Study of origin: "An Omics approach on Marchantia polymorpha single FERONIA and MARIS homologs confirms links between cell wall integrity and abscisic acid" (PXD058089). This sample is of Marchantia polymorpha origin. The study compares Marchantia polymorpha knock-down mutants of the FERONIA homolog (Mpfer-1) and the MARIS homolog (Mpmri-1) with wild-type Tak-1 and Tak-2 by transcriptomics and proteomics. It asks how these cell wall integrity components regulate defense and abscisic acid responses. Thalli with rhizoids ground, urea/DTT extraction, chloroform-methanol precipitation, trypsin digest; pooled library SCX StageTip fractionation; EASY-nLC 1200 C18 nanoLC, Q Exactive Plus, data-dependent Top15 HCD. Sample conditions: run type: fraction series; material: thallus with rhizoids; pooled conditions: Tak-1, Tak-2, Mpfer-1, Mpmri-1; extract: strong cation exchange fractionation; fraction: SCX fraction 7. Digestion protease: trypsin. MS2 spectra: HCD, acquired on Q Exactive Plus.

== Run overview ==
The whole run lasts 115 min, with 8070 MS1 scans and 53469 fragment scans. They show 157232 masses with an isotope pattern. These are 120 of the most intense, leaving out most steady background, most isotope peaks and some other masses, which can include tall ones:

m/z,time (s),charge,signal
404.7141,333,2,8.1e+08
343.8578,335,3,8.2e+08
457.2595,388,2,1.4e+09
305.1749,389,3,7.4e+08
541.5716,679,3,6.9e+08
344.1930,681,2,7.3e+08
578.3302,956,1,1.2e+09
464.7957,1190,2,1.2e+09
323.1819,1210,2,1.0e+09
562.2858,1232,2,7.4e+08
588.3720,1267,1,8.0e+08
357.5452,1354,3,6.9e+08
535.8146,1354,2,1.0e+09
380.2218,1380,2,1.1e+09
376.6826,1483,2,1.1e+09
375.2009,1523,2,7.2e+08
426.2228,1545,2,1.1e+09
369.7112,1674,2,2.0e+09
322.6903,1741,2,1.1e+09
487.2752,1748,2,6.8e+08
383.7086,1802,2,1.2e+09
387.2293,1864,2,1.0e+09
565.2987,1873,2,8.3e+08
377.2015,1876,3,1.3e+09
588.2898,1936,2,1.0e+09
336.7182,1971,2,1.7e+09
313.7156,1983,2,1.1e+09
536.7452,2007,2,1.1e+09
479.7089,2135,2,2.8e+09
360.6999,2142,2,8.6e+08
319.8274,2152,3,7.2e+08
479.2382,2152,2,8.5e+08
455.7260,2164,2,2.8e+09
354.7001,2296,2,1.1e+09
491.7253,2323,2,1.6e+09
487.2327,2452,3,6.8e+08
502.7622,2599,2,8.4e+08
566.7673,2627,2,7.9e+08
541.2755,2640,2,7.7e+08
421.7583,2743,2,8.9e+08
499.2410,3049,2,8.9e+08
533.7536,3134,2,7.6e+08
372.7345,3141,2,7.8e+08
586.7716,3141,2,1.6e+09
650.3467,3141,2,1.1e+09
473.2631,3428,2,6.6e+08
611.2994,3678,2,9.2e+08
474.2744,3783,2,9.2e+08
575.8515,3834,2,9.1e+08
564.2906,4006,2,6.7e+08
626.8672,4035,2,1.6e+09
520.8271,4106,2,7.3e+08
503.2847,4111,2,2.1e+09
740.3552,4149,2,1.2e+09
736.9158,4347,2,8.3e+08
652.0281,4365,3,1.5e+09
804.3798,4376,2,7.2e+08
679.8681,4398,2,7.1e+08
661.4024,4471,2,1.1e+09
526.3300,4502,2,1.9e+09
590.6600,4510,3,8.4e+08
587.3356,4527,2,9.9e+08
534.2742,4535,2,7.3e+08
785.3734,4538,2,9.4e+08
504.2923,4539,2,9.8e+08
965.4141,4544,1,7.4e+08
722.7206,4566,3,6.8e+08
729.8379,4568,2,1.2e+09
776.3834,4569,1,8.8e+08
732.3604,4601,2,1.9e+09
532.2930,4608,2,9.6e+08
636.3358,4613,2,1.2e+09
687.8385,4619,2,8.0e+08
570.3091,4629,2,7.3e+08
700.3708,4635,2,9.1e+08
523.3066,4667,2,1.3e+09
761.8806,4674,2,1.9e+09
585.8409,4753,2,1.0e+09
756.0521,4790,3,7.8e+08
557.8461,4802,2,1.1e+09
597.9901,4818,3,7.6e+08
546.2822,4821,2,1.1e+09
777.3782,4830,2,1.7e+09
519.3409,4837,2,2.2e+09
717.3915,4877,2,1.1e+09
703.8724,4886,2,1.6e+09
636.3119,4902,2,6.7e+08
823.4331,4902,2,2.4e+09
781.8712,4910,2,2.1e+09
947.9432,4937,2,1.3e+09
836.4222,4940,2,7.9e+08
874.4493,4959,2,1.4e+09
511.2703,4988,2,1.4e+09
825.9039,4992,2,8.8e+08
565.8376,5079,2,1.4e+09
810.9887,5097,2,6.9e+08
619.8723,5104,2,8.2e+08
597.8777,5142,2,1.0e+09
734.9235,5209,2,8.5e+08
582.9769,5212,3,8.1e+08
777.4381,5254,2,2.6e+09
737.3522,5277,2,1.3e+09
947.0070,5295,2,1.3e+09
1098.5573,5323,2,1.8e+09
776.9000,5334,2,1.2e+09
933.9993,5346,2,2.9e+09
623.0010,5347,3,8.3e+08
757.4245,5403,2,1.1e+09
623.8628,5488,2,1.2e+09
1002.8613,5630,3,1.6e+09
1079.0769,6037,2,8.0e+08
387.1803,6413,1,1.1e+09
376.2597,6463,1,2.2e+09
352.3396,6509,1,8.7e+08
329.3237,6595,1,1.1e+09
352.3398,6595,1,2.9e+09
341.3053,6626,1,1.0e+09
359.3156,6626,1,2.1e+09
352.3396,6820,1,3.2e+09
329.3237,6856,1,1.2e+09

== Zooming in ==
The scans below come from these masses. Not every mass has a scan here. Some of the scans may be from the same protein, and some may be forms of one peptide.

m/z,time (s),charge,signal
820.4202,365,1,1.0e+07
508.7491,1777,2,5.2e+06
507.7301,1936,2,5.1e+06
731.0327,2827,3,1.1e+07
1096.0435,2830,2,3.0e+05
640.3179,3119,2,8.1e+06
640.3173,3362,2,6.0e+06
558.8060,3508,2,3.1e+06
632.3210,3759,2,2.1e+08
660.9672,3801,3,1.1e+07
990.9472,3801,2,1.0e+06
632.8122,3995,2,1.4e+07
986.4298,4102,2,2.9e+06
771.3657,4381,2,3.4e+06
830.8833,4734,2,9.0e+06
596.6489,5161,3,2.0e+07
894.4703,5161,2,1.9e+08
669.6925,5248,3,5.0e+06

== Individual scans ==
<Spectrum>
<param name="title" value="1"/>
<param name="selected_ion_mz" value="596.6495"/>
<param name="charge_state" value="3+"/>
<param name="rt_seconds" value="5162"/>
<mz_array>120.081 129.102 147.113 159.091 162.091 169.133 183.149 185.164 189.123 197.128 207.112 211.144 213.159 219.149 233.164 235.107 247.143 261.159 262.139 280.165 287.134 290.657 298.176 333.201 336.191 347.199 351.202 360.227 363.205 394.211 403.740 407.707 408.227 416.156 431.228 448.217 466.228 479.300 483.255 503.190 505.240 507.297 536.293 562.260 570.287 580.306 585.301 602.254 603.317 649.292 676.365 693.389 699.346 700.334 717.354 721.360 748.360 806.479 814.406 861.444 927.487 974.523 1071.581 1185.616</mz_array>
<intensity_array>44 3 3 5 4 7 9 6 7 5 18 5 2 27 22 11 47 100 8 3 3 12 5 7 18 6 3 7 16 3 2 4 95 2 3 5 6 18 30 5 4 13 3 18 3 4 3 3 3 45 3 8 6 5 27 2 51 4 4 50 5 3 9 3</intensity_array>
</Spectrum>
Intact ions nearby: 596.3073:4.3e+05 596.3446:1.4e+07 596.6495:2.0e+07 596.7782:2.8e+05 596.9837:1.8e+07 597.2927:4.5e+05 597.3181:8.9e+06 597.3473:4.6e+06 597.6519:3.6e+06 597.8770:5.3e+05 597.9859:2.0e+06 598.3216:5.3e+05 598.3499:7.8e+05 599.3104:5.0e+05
Suggested sequence: FSPVTANPLIVSGGWDK
Confidence in the match: very high
From: Uncharacterized protein (AXG93_3096s1080, A0A176W725)
Peak labels: 147.11 (y1), 262.14 (y2), 448.22 (y3), 505.24 (y4), 562.26 (y5), 649.29 (y6), 748.36 (y7), 861.44 (y8), 974.52 (y9), 1071.58 (y10), 536.29 (y10++), 1185.62 (y11), 235.11 (b2), 431.23 (b4), 603.32 (b6), 717.35 (b7), 814.41 (b8), 927.49 (b9), 129.10 (y1-H2O), 585.30 (b6-H2O), 699.35 (b7-H2O), 700.33 (b7-NH3), 207.11 (a2), 280.17 (int(PVT-H2O)), 287.13 (int(TAN)), 298.18 (int(PVT)), 416.16 (int(GGWD)), 483.26 (int(PVTAN)), 580.31 (int(PVTANP)), 120.08 (immonium F), 159.09 (immonium W)

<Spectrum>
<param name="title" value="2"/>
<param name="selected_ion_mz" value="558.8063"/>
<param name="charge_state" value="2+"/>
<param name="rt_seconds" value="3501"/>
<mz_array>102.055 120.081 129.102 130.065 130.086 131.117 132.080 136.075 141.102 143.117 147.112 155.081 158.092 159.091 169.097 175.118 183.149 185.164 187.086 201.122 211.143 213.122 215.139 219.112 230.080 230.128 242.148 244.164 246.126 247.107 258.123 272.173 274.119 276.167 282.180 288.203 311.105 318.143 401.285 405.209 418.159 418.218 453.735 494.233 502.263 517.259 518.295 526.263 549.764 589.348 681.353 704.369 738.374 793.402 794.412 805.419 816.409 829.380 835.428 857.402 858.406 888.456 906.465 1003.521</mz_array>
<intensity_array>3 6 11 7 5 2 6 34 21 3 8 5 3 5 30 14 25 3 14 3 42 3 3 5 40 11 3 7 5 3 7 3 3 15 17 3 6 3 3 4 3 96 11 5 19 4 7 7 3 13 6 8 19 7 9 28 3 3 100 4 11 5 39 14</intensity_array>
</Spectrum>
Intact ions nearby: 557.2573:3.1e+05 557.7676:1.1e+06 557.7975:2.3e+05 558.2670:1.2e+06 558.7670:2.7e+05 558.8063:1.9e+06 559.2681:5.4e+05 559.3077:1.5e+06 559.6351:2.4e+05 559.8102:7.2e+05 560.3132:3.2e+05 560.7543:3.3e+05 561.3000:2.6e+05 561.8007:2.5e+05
Suggested sequence: LPAPGYLETR
Confidence in the match: very high
From: PROP1-like PPR domain-containing protein (AXG93_1615s1390, A0A176VWG0)
Peak labels: 175.12 (y1), 276.17 (y2), 405.21 (y3), 518.30 (y4), 681.35 (y5), 738.37 (y6), 835.43 (y7), 418.22 (y7++), 906.47 (y8), 453.74 (y8++), 1003.52 (y9), 502.26 (y9++), 211.14 (b2), 282.18 (b3), 158.09 (y1-NH3), 888.46 (y8-H2O), 183.15 (a2), 141.10 (int(PA-CO)), 155.08 (int(PG)), 169.10 (int(PA)), 318.14 (int(PGY)), 102.06 (immonium E), 136.08 (immonium Y)

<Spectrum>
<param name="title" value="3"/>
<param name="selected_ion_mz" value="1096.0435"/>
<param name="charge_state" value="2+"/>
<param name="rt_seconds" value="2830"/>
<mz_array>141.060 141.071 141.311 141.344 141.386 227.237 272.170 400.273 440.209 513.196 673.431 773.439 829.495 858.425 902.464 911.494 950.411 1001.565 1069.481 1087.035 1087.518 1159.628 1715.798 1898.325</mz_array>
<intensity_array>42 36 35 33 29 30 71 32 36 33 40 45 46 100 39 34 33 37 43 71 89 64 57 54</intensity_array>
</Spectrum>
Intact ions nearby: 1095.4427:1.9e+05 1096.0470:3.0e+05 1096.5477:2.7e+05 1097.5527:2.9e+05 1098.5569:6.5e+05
Suggested sequence: LSSTSPENSESAATASASLKPR
Confidence in the match: high
From: PROP1-like PPR domain-containing protein (AXG93_1615s1390, A0A176VWG0)
Peak labels: 272.17 (y2), 400.27 (y3), 829.50 (y8), 1001.57 (y10), 1159.63 (y12), 858.43 (y17++), 1087.04 (prec-H2O++), 1087.52 (prec-NH3++)

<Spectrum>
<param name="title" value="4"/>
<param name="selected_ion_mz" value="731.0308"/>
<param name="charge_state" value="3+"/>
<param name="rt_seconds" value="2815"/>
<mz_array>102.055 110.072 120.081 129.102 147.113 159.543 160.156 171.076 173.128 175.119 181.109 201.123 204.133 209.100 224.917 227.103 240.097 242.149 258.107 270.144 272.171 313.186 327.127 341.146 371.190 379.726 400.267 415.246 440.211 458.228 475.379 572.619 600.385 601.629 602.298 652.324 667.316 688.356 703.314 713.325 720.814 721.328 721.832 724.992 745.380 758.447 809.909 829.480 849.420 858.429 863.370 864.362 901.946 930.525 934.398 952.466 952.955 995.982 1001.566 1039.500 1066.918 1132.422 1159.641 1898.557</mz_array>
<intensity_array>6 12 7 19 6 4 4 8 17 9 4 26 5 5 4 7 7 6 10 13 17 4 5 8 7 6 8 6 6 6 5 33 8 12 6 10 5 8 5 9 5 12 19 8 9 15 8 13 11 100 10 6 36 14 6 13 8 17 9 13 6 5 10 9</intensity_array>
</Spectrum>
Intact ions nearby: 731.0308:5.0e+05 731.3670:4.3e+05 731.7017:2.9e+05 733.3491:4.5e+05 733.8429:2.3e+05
Same neutral mass as scan 3, in a different charge state and at about the same time. The peaks in common include that scan's y2, y3, y8, y10, y12 and y17++.
Suggested sequence: LSSTSPENSESAATASASLKPR
Confidence in the match: very high
From: PROP1-like PPR domain-containing protein (AXG93_1615s1390, A0A176VWG0)
Peak labels: 175.12 (y1), 272.17 (y2), 400.27 (y3), 600.39 (y5), 758.45 (y7), 379.73 (y7++), 829.48 (y8), 415.25 (y8++), 930.53 (y9), 1001.57 (y10), 1159.64 (y12), 688.36 (y14++), 745.38 (y15++), 809.91 (y16++), 858.43 (y17++), 901.95 (y18++), 952.47 (y19++), 995.98 (y20++), 1039.50 (y21++), 201.12 (b2), 849.42 (y17-H2O++), 270.14 (b3-H2O), 371.19 (b4-H2O), 458.23 (b5-H2O), 173.13 (a2), 227.10 (int(PE)), 341.15 (int(PEN)), 102.06 (immonium E)

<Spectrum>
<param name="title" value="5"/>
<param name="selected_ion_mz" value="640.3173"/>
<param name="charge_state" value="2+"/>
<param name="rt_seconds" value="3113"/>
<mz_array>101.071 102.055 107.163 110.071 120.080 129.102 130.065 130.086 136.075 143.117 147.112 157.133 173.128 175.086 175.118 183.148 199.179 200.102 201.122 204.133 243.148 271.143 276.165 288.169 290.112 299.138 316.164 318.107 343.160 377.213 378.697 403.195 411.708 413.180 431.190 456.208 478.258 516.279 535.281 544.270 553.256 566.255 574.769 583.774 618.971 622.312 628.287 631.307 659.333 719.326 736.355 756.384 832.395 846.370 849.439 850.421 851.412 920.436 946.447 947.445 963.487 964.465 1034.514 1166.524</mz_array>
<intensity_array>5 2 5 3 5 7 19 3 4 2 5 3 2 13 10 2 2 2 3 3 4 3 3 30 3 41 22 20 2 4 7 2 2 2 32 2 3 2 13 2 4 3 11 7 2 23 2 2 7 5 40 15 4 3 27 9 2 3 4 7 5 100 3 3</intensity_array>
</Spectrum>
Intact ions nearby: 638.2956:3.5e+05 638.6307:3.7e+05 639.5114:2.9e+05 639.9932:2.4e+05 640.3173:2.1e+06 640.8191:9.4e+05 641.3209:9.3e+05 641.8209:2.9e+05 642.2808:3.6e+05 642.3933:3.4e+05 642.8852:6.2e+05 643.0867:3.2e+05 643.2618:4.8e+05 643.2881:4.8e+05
Suggested sequence: LW[+15.9949]DLNSGTTTR
Confidence in the match: high
From: Uncharacterized protein (AXG93_3096s1080, A0A176W725)
Peak labels: 175.12 (y1), 276.17 (y2), 377.21 (y3), 478.26 (y4), 535.28 (y5), 622.31 (y6), 736.36 (y7), 849.44 (y8), 964.47 (y9), 583.77 (y10++), 316.16 (b2), 431.19 (b3), 544.27 (b4), 719.33 (y7-NH3), 946.45 (y9-H2O), 947.45 (y9-NH3), 574.77 (y10-H2O++), 413.18 (b3-H2O), 288.17 (a2), 403.20 (a3), 516.28 (a4), 631.31 (prec-H2O++), 290.11 (int(W[+15.9949]D-CO)), 318.11 (int(W[+15.9949]D)), 343.16 (int(DLN))

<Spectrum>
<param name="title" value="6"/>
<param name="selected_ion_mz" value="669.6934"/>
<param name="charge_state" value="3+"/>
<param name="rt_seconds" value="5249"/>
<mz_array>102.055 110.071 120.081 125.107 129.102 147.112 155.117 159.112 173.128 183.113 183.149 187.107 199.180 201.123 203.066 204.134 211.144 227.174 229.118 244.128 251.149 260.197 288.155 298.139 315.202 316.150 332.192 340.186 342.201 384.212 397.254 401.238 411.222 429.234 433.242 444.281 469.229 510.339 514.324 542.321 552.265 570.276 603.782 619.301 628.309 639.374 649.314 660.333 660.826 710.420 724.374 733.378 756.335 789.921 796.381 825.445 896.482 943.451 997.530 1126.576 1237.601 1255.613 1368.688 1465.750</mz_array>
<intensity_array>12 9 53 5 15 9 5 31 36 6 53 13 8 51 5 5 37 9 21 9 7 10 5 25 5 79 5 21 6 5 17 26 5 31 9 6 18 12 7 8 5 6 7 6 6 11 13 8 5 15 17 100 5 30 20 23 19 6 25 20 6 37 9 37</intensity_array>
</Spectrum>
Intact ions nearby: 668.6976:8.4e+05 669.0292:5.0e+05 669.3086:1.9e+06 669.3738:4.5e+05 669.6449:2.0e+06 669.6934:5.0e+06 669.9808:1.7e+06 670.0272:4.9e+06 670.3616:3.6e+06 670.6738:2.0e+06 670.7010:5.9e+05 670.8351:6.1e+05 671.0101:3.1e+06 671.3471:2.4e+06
Suggested sequence: LSDILPIEETADAELHLK
Confidence in the match: very high
From: PROP1-like PPR domain-containing protein (AXG93_1615s1390, A0A176VWG0)
Peak labels: 147.11 (y1), 260.20 (y2), 397.25 (y3), 510.34 (y4), 710.42 (y6), 825.45 (y7), 896.48 (y8), 997.53 (y9), 1126.58 (y10), 1255.61 (y11), 628.31 (y11++), 1465.75 (y13), 733.38 (y13++), 789.92 (y14++), 201.12 (b2), 316.15 (b3), 429.23 (b4), 542.32 (b5), 639.37 (b6), 1368.69 (b13), 129.10 (y1-H2O), 1237.60 (y11-H2O), 619.30 (y11-H2O++), 724.37 (y13-H2O++), 183.11 (b2-H2O), 298.14 (b3-H2O), 411.22 (b4-H2O), 173.13 (a2), 288.16 (a3), 401.24 (a4), 514.32 (a5), 183.15 (int(LP-CO)), 199.18 (int(IL-CO)), 203.07 (int(SD)), 211.14 (int(LP)), 227.17 (int(IL)), 229.12 (int(DI)), 251.15 (int(LH)), 340.19 (int(PIE)), 342.20 (int(DIL)), 469.23 (int(PIEE)), 570.28 (int(PIEET)), 102.06 (immonium E), 110.07 (immonium H)

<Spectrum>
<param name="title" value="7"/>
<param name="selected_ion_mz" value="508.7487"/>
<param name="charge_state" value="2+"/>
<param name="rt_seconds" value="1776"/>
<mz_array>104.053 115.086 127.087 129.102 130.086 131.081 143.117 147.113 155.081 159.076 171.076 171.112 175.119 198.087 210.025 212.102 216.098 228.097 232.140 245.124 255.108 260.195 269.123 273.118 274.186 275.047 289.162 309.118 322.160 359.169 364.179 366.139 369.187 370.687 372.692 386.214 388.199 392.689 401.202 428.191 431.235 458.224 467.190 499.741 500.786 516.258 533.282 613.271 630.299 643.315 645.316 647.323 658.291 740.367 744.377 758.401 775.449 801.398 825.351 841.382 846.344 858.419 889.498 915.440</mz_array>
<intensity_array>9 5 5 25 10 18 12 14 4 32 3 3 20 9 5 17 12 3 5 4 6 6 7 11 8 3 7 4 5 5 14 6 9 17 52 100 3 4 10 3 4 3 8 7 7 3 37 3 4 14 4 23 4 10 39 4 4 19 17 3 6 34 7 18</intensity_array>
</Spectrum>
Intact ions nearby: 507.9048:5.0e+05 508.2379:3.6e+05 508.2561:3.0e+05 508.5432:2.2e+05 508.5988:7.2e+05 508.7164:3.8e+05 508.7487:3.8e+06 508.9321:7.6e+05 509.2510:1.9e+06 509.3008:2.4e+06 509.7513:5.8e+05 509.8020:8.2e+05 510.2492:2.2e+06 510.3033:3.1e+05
Suggested sequence: TGGGPNFPNR
Confidence in the match: very high
From: PROP1-like PPR domain-containing protein (AXG93_1615s1390, A0A176VWG0)
Peak labels: 175.12 (y1), 289.16 (y2), 386.21 (y3), 533.28 (y4), 647.32 (y5), 744.38 (y6), 372.69 (y6++), 801.40 (y7), 401.20 (y7++), 858.42 (y8), 915.44 (y9), 458.22 (y9++), 159.08 (b2), 216.10 (b3), 273.12 (b4), 369.19 (y3-NH3), 516.26 (y4-NH3), 630.30 (y5-NH3), 364.18 (y6-NH3++), 392.69 (y7-NH3++), 198.09 (b3-H2O), 255.11 (b4-H2O), 467.19 (b6-NH3), 613.27 (b7-H2O), 825.35 (b9-NH3), 131.08 (a2), 245.12 (a4), 499.74 (prec-H2O++), 127.09 (int(GP-CO)), 155.08 (int(GP)), 212.10 (int(PN)), 269.12 (int(GPN)), 359.17 (int(PNF))
Probably co-isolated: KNDSSILLK, 2+, precursor 509.30. Ions: 147.11 (y1), 260.20 (y2), 645.32 (b6), 758.40 (b7), 775.45 (y7), 889.50 (y8)

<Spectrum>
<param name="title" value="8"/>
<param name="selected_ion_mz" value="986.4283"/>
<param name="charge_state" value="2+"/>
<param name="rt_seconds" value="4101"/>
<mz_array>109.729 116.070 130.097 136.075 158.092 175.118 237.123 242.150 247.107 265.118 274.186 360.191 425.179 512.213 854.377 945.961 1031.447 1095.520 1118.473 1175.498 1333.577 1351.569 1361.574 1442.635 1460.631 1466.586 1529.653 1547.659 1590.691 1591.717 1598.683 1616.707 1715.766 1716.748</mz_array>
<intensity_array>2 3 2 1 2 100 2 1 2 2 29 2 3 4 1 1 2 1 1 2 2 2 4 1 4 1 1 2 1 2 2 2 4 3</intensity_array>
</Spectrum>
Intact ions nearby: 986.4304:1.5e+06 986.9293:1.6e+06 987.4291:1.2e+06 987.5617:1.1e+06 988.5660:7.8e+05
Suggested sequence: YTIQDSDAHSGWVSC[+47.9847]VR
Confidence in the match: high
From: Uncharacterized protein (AXG93_3096s1080, A0A176W725)
Peak labels: 175.12 (y1), 274.19 (y2), 425.18 (y3), 512.21 (y4), 854.38 (y7), 1351.57 (y12), 1466.59 (y13), 265.12 (b2), 1031.45 (b9), 1118.47 (b10), 1175.50 (b11), 1361.57 (b12), 1460.63 (b13), 1547.66 (b14), 158.09 (y1-NH3), 1333.58 (y12-H2O), 247.11 (b2-H2O), 360.19 (b3-H2O), 1442.64 (b13-H2O), 1529.65 (b14-H2O), 237.12 (a2), 242.15 (int(IQ)), 136.08 (immonium Y)

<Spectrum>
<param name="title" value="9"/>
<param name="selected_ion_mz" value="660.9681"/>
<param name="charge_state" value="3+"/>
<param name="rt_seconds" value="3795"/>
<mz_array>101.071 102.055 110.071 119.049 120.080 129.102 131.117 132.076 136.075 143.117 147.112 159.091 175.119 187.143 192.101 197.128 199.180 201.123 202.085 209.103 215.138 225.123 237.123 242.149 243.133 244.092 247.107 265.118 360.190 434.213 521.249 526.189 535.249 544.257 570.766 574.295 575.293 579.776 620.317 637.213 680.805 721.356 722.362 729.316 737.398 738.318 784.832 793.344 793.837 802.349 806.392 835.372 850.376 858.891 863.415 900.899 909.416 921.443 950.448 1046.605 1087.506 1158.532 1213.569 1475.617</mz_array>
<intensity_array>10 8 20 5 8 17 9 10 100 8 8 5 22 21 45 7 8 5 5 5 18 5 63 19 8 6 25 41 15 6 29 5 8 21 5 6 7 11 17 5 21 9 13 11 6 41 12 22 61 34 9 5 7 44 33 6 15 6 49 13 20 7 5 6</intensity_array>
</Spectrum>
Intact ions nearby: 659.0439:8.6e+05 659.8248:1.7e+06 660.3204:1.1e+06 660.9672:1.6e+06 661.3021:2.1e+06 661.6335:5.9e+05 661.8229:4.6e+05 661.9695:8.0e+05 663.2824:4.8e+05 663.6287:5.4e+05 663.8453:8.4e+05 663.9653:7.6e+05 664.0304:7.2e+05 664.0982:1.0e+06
Against scan 8, the neutral mass is about 9.04 Da heavier. Recurring here: scan 8's b2 and y1. Shifted by that mass: scan 8's y3 to 434.21, y4 to 521.25, y7 to 863.42, y13 to 1475.62.
Suggested sequence: YTIQDSDAHSGWVSC[+57.0215]VR
Confidence in the match: very high
From: Uncharacterized protein (AXG93_3096s1080, A0A176W725)
Peak labels: 175.12 (y1), 434.21 (y3), 521.25 (y4), 620.32 (y5), 806.39 (y6), 863.42 (y7), 950.45 (y8), 1087.51 (y9), 544.26 (y9++), 1158.53 (y10), 579.78 (y10++), 680.81 (y12++), 1475.62 (y13), 738.32 (y13++), 802.35 (y14++), 858.89 (y15++), 909.42 (y16++), 265.12 (b2), 535.25 (y9-H2O++), 570.77 (y10-H2O++), 729.32 (y13-H2O++), 793.34 (y14-H2O++), 793.84 (y14-NH3++), 850.38 (y15-NH3++), 900.90 (y16-NH3++), 247.11 (b2-H2O), 360.19 (b3-H2O), 237.12 (a2), 187.14 (int(TI-CO)), 197.13 (int(TI-H2O)), 209.10 (int(AH)), 215.14 (int(TI)), 242.15 (int(IQ)), 244.09 (int(QD)), 101.07 (immonium Q), 110.07 (immonium H), 136.08 (immonium Y), 159.09 (immonium W)

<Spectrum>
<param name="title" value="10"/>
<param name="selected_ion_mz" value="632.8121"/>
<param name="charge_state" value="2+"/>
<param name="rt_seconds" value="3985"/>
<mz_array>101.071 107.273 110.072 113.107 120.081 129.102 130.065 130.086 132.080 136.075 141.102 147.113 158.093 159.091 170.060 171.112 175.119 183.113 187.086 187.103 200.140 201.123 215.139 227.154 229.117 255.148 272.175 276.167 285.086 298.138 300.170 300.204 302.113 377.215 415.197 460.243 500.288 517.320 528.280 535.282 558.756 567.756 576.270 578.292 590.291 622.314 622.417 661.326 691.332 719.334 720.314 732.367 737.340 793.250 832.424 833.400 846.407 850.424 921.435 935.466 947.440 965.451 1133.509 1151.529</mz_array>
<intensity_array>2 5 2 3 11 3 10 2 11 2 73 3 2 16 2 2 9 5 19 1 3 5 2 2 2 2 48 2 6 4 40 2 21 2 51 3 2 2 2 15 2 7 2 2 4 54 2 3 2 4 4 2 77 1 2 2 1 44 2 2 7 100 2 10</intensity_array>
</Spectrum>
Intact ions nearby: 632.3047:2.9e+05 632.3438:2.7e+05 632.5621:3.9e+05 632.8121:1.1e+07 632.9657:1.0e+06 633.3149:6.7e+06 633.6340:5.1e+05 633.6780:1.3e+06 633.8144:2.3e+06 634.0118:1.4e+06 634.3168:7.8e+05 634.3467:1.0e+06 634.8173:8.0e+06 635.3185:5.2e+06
Against scan 5, this peptide measures about 15.01 Da lighter. The peaks in common include scan 5's y1, y2, y3, y5 and y6. Moved by the same mass, divided by the ion's charge: that scan's y10++ to 576.27.
Suggested sequence: LWDLN[+0.9840]SGTTTR
Confidence in the match: very high
From: Uncharacterized protein (AXG93_3096s1080, A0A176W725)
Peak labels: 175.12 (y1), 276.17 (y2), 377.22 (y3), 535.28 (y5), 622.31 (y6), 737.34 (y7), 850.42 (y8), 965.45 (y9), 1151.53 (y10), 576.27 (y10++), 300.17 (b2), 415.20 (b3), 528.28 (b4), 158.09 (y1-NH3), 719.33 (y7-H2O), 720.31 (y7-NH3), 833.40 (y8-NH3), 947.44 (y9-H2O), 1133.51 (y10-H2O), 567.76 (y10-NH3++), 272.18 (a2), 500.29 (a4), 201.12 (int(DL-CO)), 229.12 (int(DL)), 302.11 (int(WD)), 159.09 (immonium W)

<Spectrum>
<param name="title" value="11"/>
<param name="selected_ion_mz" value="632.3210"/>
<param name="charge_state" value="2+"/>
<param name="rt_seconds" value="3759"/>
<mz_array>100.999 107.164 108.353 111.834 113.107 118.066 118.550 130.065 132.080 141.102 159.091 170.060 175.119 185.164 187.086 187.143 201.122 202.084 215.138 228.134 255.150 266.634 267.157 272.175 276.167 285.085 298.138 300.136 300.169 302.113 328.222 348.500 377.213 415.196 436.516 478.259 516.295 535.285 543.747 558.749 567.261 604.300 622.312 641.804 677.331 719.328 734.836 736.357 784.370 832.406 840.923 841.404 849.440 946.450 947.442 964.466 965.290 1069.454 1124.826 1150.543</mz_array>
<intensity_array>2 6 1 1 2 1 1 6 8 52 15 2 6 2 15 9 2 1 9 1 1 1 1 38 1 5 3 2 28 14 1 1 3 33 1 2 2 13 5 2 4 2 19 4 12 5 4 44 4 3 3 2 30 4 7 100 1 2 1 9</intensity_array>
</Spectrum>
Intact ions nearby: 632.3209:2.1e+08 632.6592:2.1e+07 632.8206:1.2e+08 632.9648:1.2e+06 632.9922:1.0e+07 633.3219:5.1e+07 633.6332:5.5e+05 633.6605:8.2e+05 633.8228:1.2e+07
Against scan 10, the neutral mass is about 0.98 Da lighter. Shared peaks include scan 10's b2, b3, y1, y2, y3, y5 and y6. Moved by the same mass: that scan's y7 to 736.36, y8 to 849.44, y9 to 964.47, y10 to 1150.54.
Suggested sequence: LWDLNSGTTTR
Confidence in the match: very high
From: Uncharacterized protein (AXG93_3096s1080, A0A176W725)
Peak labels: 175.12 (y1), 276.17 (y2), 377.21 (y3), 478.26 (y4), 535.29 (y5), 622.31 (y6), 736.36 (y7), 849.44 (y8), 964.47 (y9), 1150.54 (y10), 300.17 (b2), 415.20 (b3), 604.30 (y6-H2O), 719.33 (y7-NH3), 832.41 (y8-NH3), 946.45 (y9-H2O), 947.44 (y9-NH3), 567.26 (y10-NH3++), 272.18 (a2), 228.13 (int(LN)), 302.11 (int(WD)), 159.09 (immonium W)

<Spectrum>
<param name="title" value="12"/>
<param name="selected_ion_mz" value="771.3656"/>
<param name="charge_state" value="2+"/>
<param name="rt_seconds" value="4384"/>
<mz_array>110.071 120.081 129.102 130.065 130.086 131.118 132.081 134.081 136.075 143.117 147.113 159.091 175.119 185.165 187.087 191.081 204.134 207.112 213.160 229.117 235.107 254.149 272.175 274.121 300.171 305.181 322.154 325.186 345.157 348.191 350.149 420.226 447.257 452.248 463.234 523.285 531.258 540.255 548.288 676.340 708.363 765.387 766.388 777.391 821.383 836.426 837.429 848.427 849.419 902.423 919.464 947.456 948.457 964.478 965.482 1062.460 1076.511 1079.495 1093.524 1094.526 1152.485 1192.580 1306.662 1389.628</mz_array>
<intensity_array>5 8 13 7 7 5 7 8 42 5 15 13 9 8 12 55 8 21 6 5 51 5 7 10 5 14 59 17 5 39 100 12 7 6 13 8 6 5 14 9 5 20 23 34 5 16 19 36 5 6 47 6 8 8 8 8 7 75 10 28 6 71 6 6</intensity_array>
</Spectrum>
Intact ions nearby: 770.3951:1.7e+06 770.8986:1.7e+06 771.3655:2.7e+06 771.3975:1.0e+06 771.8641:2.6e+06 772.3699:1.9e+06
Suggested sequence: YWLC[+57.0215]AATQQC[+57.0215]IK
Confidence in the match: very high
From: Uncharacterized protein (AXG93_3096s1080, A0A176W725)
Peak labels: 147.11 (y1), 420.23 (y3), 548.29 (y4), 676.34 (y5), 777.39 (y6), 848.43 (y7), 919.46 (y8), 1079.50 (y9), 540.26 (y9++), 1192.58 (y10), 350.15 (b2), 463.23 (b3), 129.10 (y1-H2O), 130.09 (y1-NH3), 531.26 (y4-NH3), 1062.46 (y9-NH3), 322.15 (a2), 272.18 (int(WL-CO)), 274.12 (int(LC[+57.0215])), 300.17 (int(WL)), 345.16 (int(LC[+57.0215]A)), 136.08 (immonium Y), 159.09 (immonium W)

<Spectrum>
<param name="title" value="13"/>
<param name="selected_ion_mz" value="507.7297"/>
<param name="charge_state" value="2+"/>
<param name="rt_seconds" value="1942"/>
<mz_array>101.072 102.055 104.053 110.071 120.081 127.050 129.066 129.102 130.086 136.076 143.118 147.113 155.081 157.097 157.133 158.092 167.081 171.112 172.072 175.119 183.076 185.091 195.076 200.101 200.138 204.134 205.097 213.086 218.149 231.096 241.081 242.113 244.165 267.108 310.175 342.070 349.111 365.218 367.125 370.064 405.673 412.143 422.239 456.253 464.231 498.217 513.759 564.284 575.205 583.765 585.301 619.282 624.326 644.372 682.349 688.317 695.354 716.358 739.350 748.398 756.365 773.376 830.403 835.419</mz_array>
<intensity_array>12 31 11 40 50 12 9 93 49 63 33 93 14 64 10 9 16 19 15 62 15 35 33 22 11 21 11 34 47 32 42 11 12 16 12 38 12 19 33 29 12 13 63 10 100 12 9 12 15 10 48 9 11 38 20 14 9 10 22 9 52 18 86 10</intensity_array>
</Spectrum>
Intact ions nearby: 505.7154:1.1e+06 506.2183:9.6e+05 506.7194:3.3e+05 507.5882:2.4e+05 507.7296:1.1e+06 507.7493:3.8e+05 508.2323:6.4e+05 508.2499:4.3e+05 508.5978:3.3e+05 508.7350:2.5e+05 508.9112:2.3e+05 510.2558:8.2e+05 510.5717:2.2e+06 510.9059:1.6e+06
Suggested sequence: EEGNYGFAK
Confidence in the match: very high
From: Uncharacterized protein (AXG93_3096s1080, A0A176W725)
Peak labels: 147.11 (y1), 218.15 (y2), 365.22 (y3), 422.24 (y4), 585.30 (y5), 756.37 (y7), 129.10 (y1-H2O), 130.09 (y1-NH3), 200.14 (y2-H2O), 241.08 (b2-H2O), 412.14 (b4-H2O), 575.21 (b5-H2O), 102.06 (a1), 231.10 (a2), 120.08 (immonium F), 136.08 (immonium Y)

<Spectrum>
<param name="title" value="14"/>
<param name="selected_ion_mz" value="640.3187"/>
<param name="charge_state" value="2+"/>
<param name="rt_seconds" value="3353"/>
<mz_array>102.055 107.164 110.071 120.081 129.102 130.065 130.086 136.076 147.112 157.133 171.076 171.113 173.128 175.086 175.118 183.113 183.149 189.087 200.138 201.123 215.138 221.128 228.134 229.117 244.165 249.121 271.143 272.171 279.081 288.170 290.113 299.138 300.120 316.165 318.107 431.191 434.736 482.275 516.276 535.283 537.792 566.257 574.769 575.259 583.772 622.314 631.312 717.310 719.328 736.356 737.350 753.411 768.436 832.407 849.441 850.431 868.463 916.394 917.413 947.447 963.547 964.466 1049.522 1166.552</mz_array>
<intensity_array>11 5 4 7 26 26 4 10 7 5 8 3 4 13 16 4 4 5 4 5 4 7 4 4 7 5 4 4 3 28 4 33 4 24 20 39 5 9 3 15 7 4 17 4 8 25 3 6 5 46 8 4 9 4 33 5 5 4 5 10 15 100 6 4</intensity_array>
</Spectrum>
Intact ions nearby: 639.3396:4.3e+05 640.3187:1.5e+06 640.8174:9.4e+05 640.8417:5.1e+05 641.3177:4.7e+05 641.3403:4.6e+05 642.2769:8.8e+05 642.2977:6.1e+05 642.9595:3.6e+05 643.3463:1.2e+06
Same precursor as scan 5, but 4 min later. Recurring here: that scan's b3, y1, y5, y6, y7, y8, y9 and y10++.
Suggested sequence: LW[+15.9949]DLNSGTTTR
Confidence in the match: high
From: Uncharacterized protein (AXG93_3096s1080, A0A176W725)
Peak labels: 175.12 (y1), 535.28 (y5), 622.31 (y6), 736.36 (y7), 849.44 (y8), 964.47 (y9), 583.77 (y10++), 316.17 (b2), 431.19 (b3), 719.33 (y7-NH3), 832.41 (y8-NH3), 947.45 (y9-NH3), 574.77 (y10-H2O++), 575.26 (y10-NH3++), 288.17 (a2), 631.31 (prec-H2O++), 200.14 (int(LN-CO)), 201.12 (int(DL-CO)), 228.13 (int(LN)), 229.12 (int(DL)), 290.11 (int(W[+15.9949]D-CO)), 318.11 (int(W[+15.9949]D))

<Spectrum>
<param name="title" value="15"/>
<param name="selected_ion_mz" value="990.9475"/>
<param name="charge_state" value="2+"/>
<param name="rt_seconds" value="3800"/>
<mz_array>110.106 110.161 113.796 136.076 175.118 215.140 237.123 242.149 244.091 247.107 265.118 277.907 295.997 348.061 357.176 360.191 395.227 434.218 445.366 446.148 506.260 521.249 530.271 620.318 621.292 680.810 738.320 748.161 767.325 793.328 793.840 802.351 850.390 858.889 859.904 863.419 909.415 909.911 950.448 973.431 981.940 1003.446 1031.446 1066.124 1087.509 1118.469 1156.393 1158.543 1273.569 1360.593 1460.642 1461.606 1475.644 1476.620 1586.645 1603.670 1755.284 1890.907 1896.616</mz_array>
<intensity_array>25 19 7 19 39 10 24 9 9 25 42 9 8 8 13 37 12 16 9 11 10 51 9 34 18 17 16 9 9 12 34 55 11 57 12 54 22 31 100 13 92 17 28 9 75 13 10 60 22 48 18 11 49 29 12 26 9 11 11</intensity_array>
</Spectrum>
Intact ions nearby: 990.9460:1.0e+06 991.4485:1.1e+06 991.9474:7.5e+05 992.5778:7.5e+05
Same neutral mass as scan 9, in a different charge state and at about the same time. Recurring here: scan 9's y9, y10, y12++, y13, y13++, y14++, y15++ and y16++.
Suggested sequence: YTIQDSDAHSGWVSC[+57.0215]VR
Confidence in the match: very high
From: Uncharacterized protein (AXG93_3096s1080, A0A176W725)
Peak labels: 175.12 (y1), 434.22 (y3), 521.25 (y4), 620.32 (y5), 863.42 (y7), 950.45 (y8), 1087.51 (y9), 1158.54 (y10), 1273.57 (y11), 1360.59 (y12), 680.81 (y12++), 1475.64 (y13), 738.32 (y13++), 1603.67 (y14), 802.35 (y14++), 858.89 (y15++), 909.42 (y16++), 265.12 (b2), 506.26 (b4), 621.29 (b5), 1031.45 (b9), 1118.47 (b10), 1460.64 (b13), 1586.65 (y14-NH3), 793.84 (y14-NH3++), 247.11 (b2-H2O), 360.19 (b3-H2O), 237.12 (a2), 1003.45 (a9), 981.94 (prec-H2O++), 215.14 (int(TI)), 242.15 (int(IQ)), 244.09 (int(QD)), 357.18 (int(IQD)), 446.15 (int(QDSD)), 136.08 (immonium Y), 909.91 (y16++ iso1)

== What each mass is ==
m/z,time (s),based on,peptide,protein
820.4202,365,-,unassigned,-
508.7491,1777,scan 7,TGGGPNFPNR,PROP1-like PPR domain-containing protein (A0A176VWG0)
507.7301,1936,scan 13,EEGNYGFAK,Uncharacterized protein (A0A176W725)
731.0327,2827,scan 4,LSSTSPENSESAATASASLKPR,PROP1-like PPR domain-containing protein (A0A176VWG0)
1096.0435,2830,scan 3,LSSTSPENSESAATASASLKPR,PROP1-like PPR domain-containing protein (A0A176VWG0)
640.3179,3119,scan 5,LW[+15.9949]DLNSGTTTR,Uncharacterized protein (A0A176W725)
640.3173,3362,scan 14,LW[+15.9949]DLNSGTTTR,Uncharacterized protein (A0A176W725)
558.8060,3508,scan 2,LPAPGYLETR,PROP1-like PPR domain-containing protein (A0A176VWG0)
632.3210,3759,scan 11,LWDLNSGTTTR,Uncharacterized protein (A0A176W725)
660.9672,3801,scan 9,YTIQDSDAHSGWVSC[+57.0215]VR,Uncharacterized protein (A0A176W725)
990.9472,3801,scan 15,YTIQDSDAHSGWVSC[+57.0215]VR,Uncharacterized protein (A0A176W725)
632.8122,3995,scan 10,LWDLN[+0.9840]SGTTTR,Uncharacterized protein (A0A176W725)
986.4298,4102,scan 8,YTIQDSDAHSGWVSC[+47.9847]VR,Uncharacterized protein (A0A176W725)
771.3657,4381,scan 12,YWLC[+57.0215]AATQQC[+57.0215]IK,Uncharacterized protein (A0A176W725)
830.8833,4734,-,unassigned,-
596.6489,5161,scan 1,FSPVTANPLIVSGGWDK,Uncharacterized protein (A0A176W725)
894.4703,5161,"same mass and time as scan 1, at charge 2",FSPVTANPLIVSGGWDK,Uncharacterized protein (A0A176W725)
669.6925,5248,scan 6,LSDILPIEETADAELHLK,PROP1-like PPR domain-containing protein (A0A176VWG0)

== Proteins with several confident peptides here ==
- Scans 1, 5, 8, 9, 10, 11, 12, 13, 14 and 15: 5 peptides of Uncharacterized protein (AXG93_3096s1080, A0A176W725). These scans cover residues 48-56, 89-99, 140-173 and 247-258 of its 316 residues.
- Scans 2, 3, 4, 6 and 7: 4 peptides of PROP1-like PPR domain-containing protein (AXG93_1615s1390, A0A176VWG0). These scans cover residues 99-120, 391-408, 840-849 and 1097-1106 of its 1175 residues.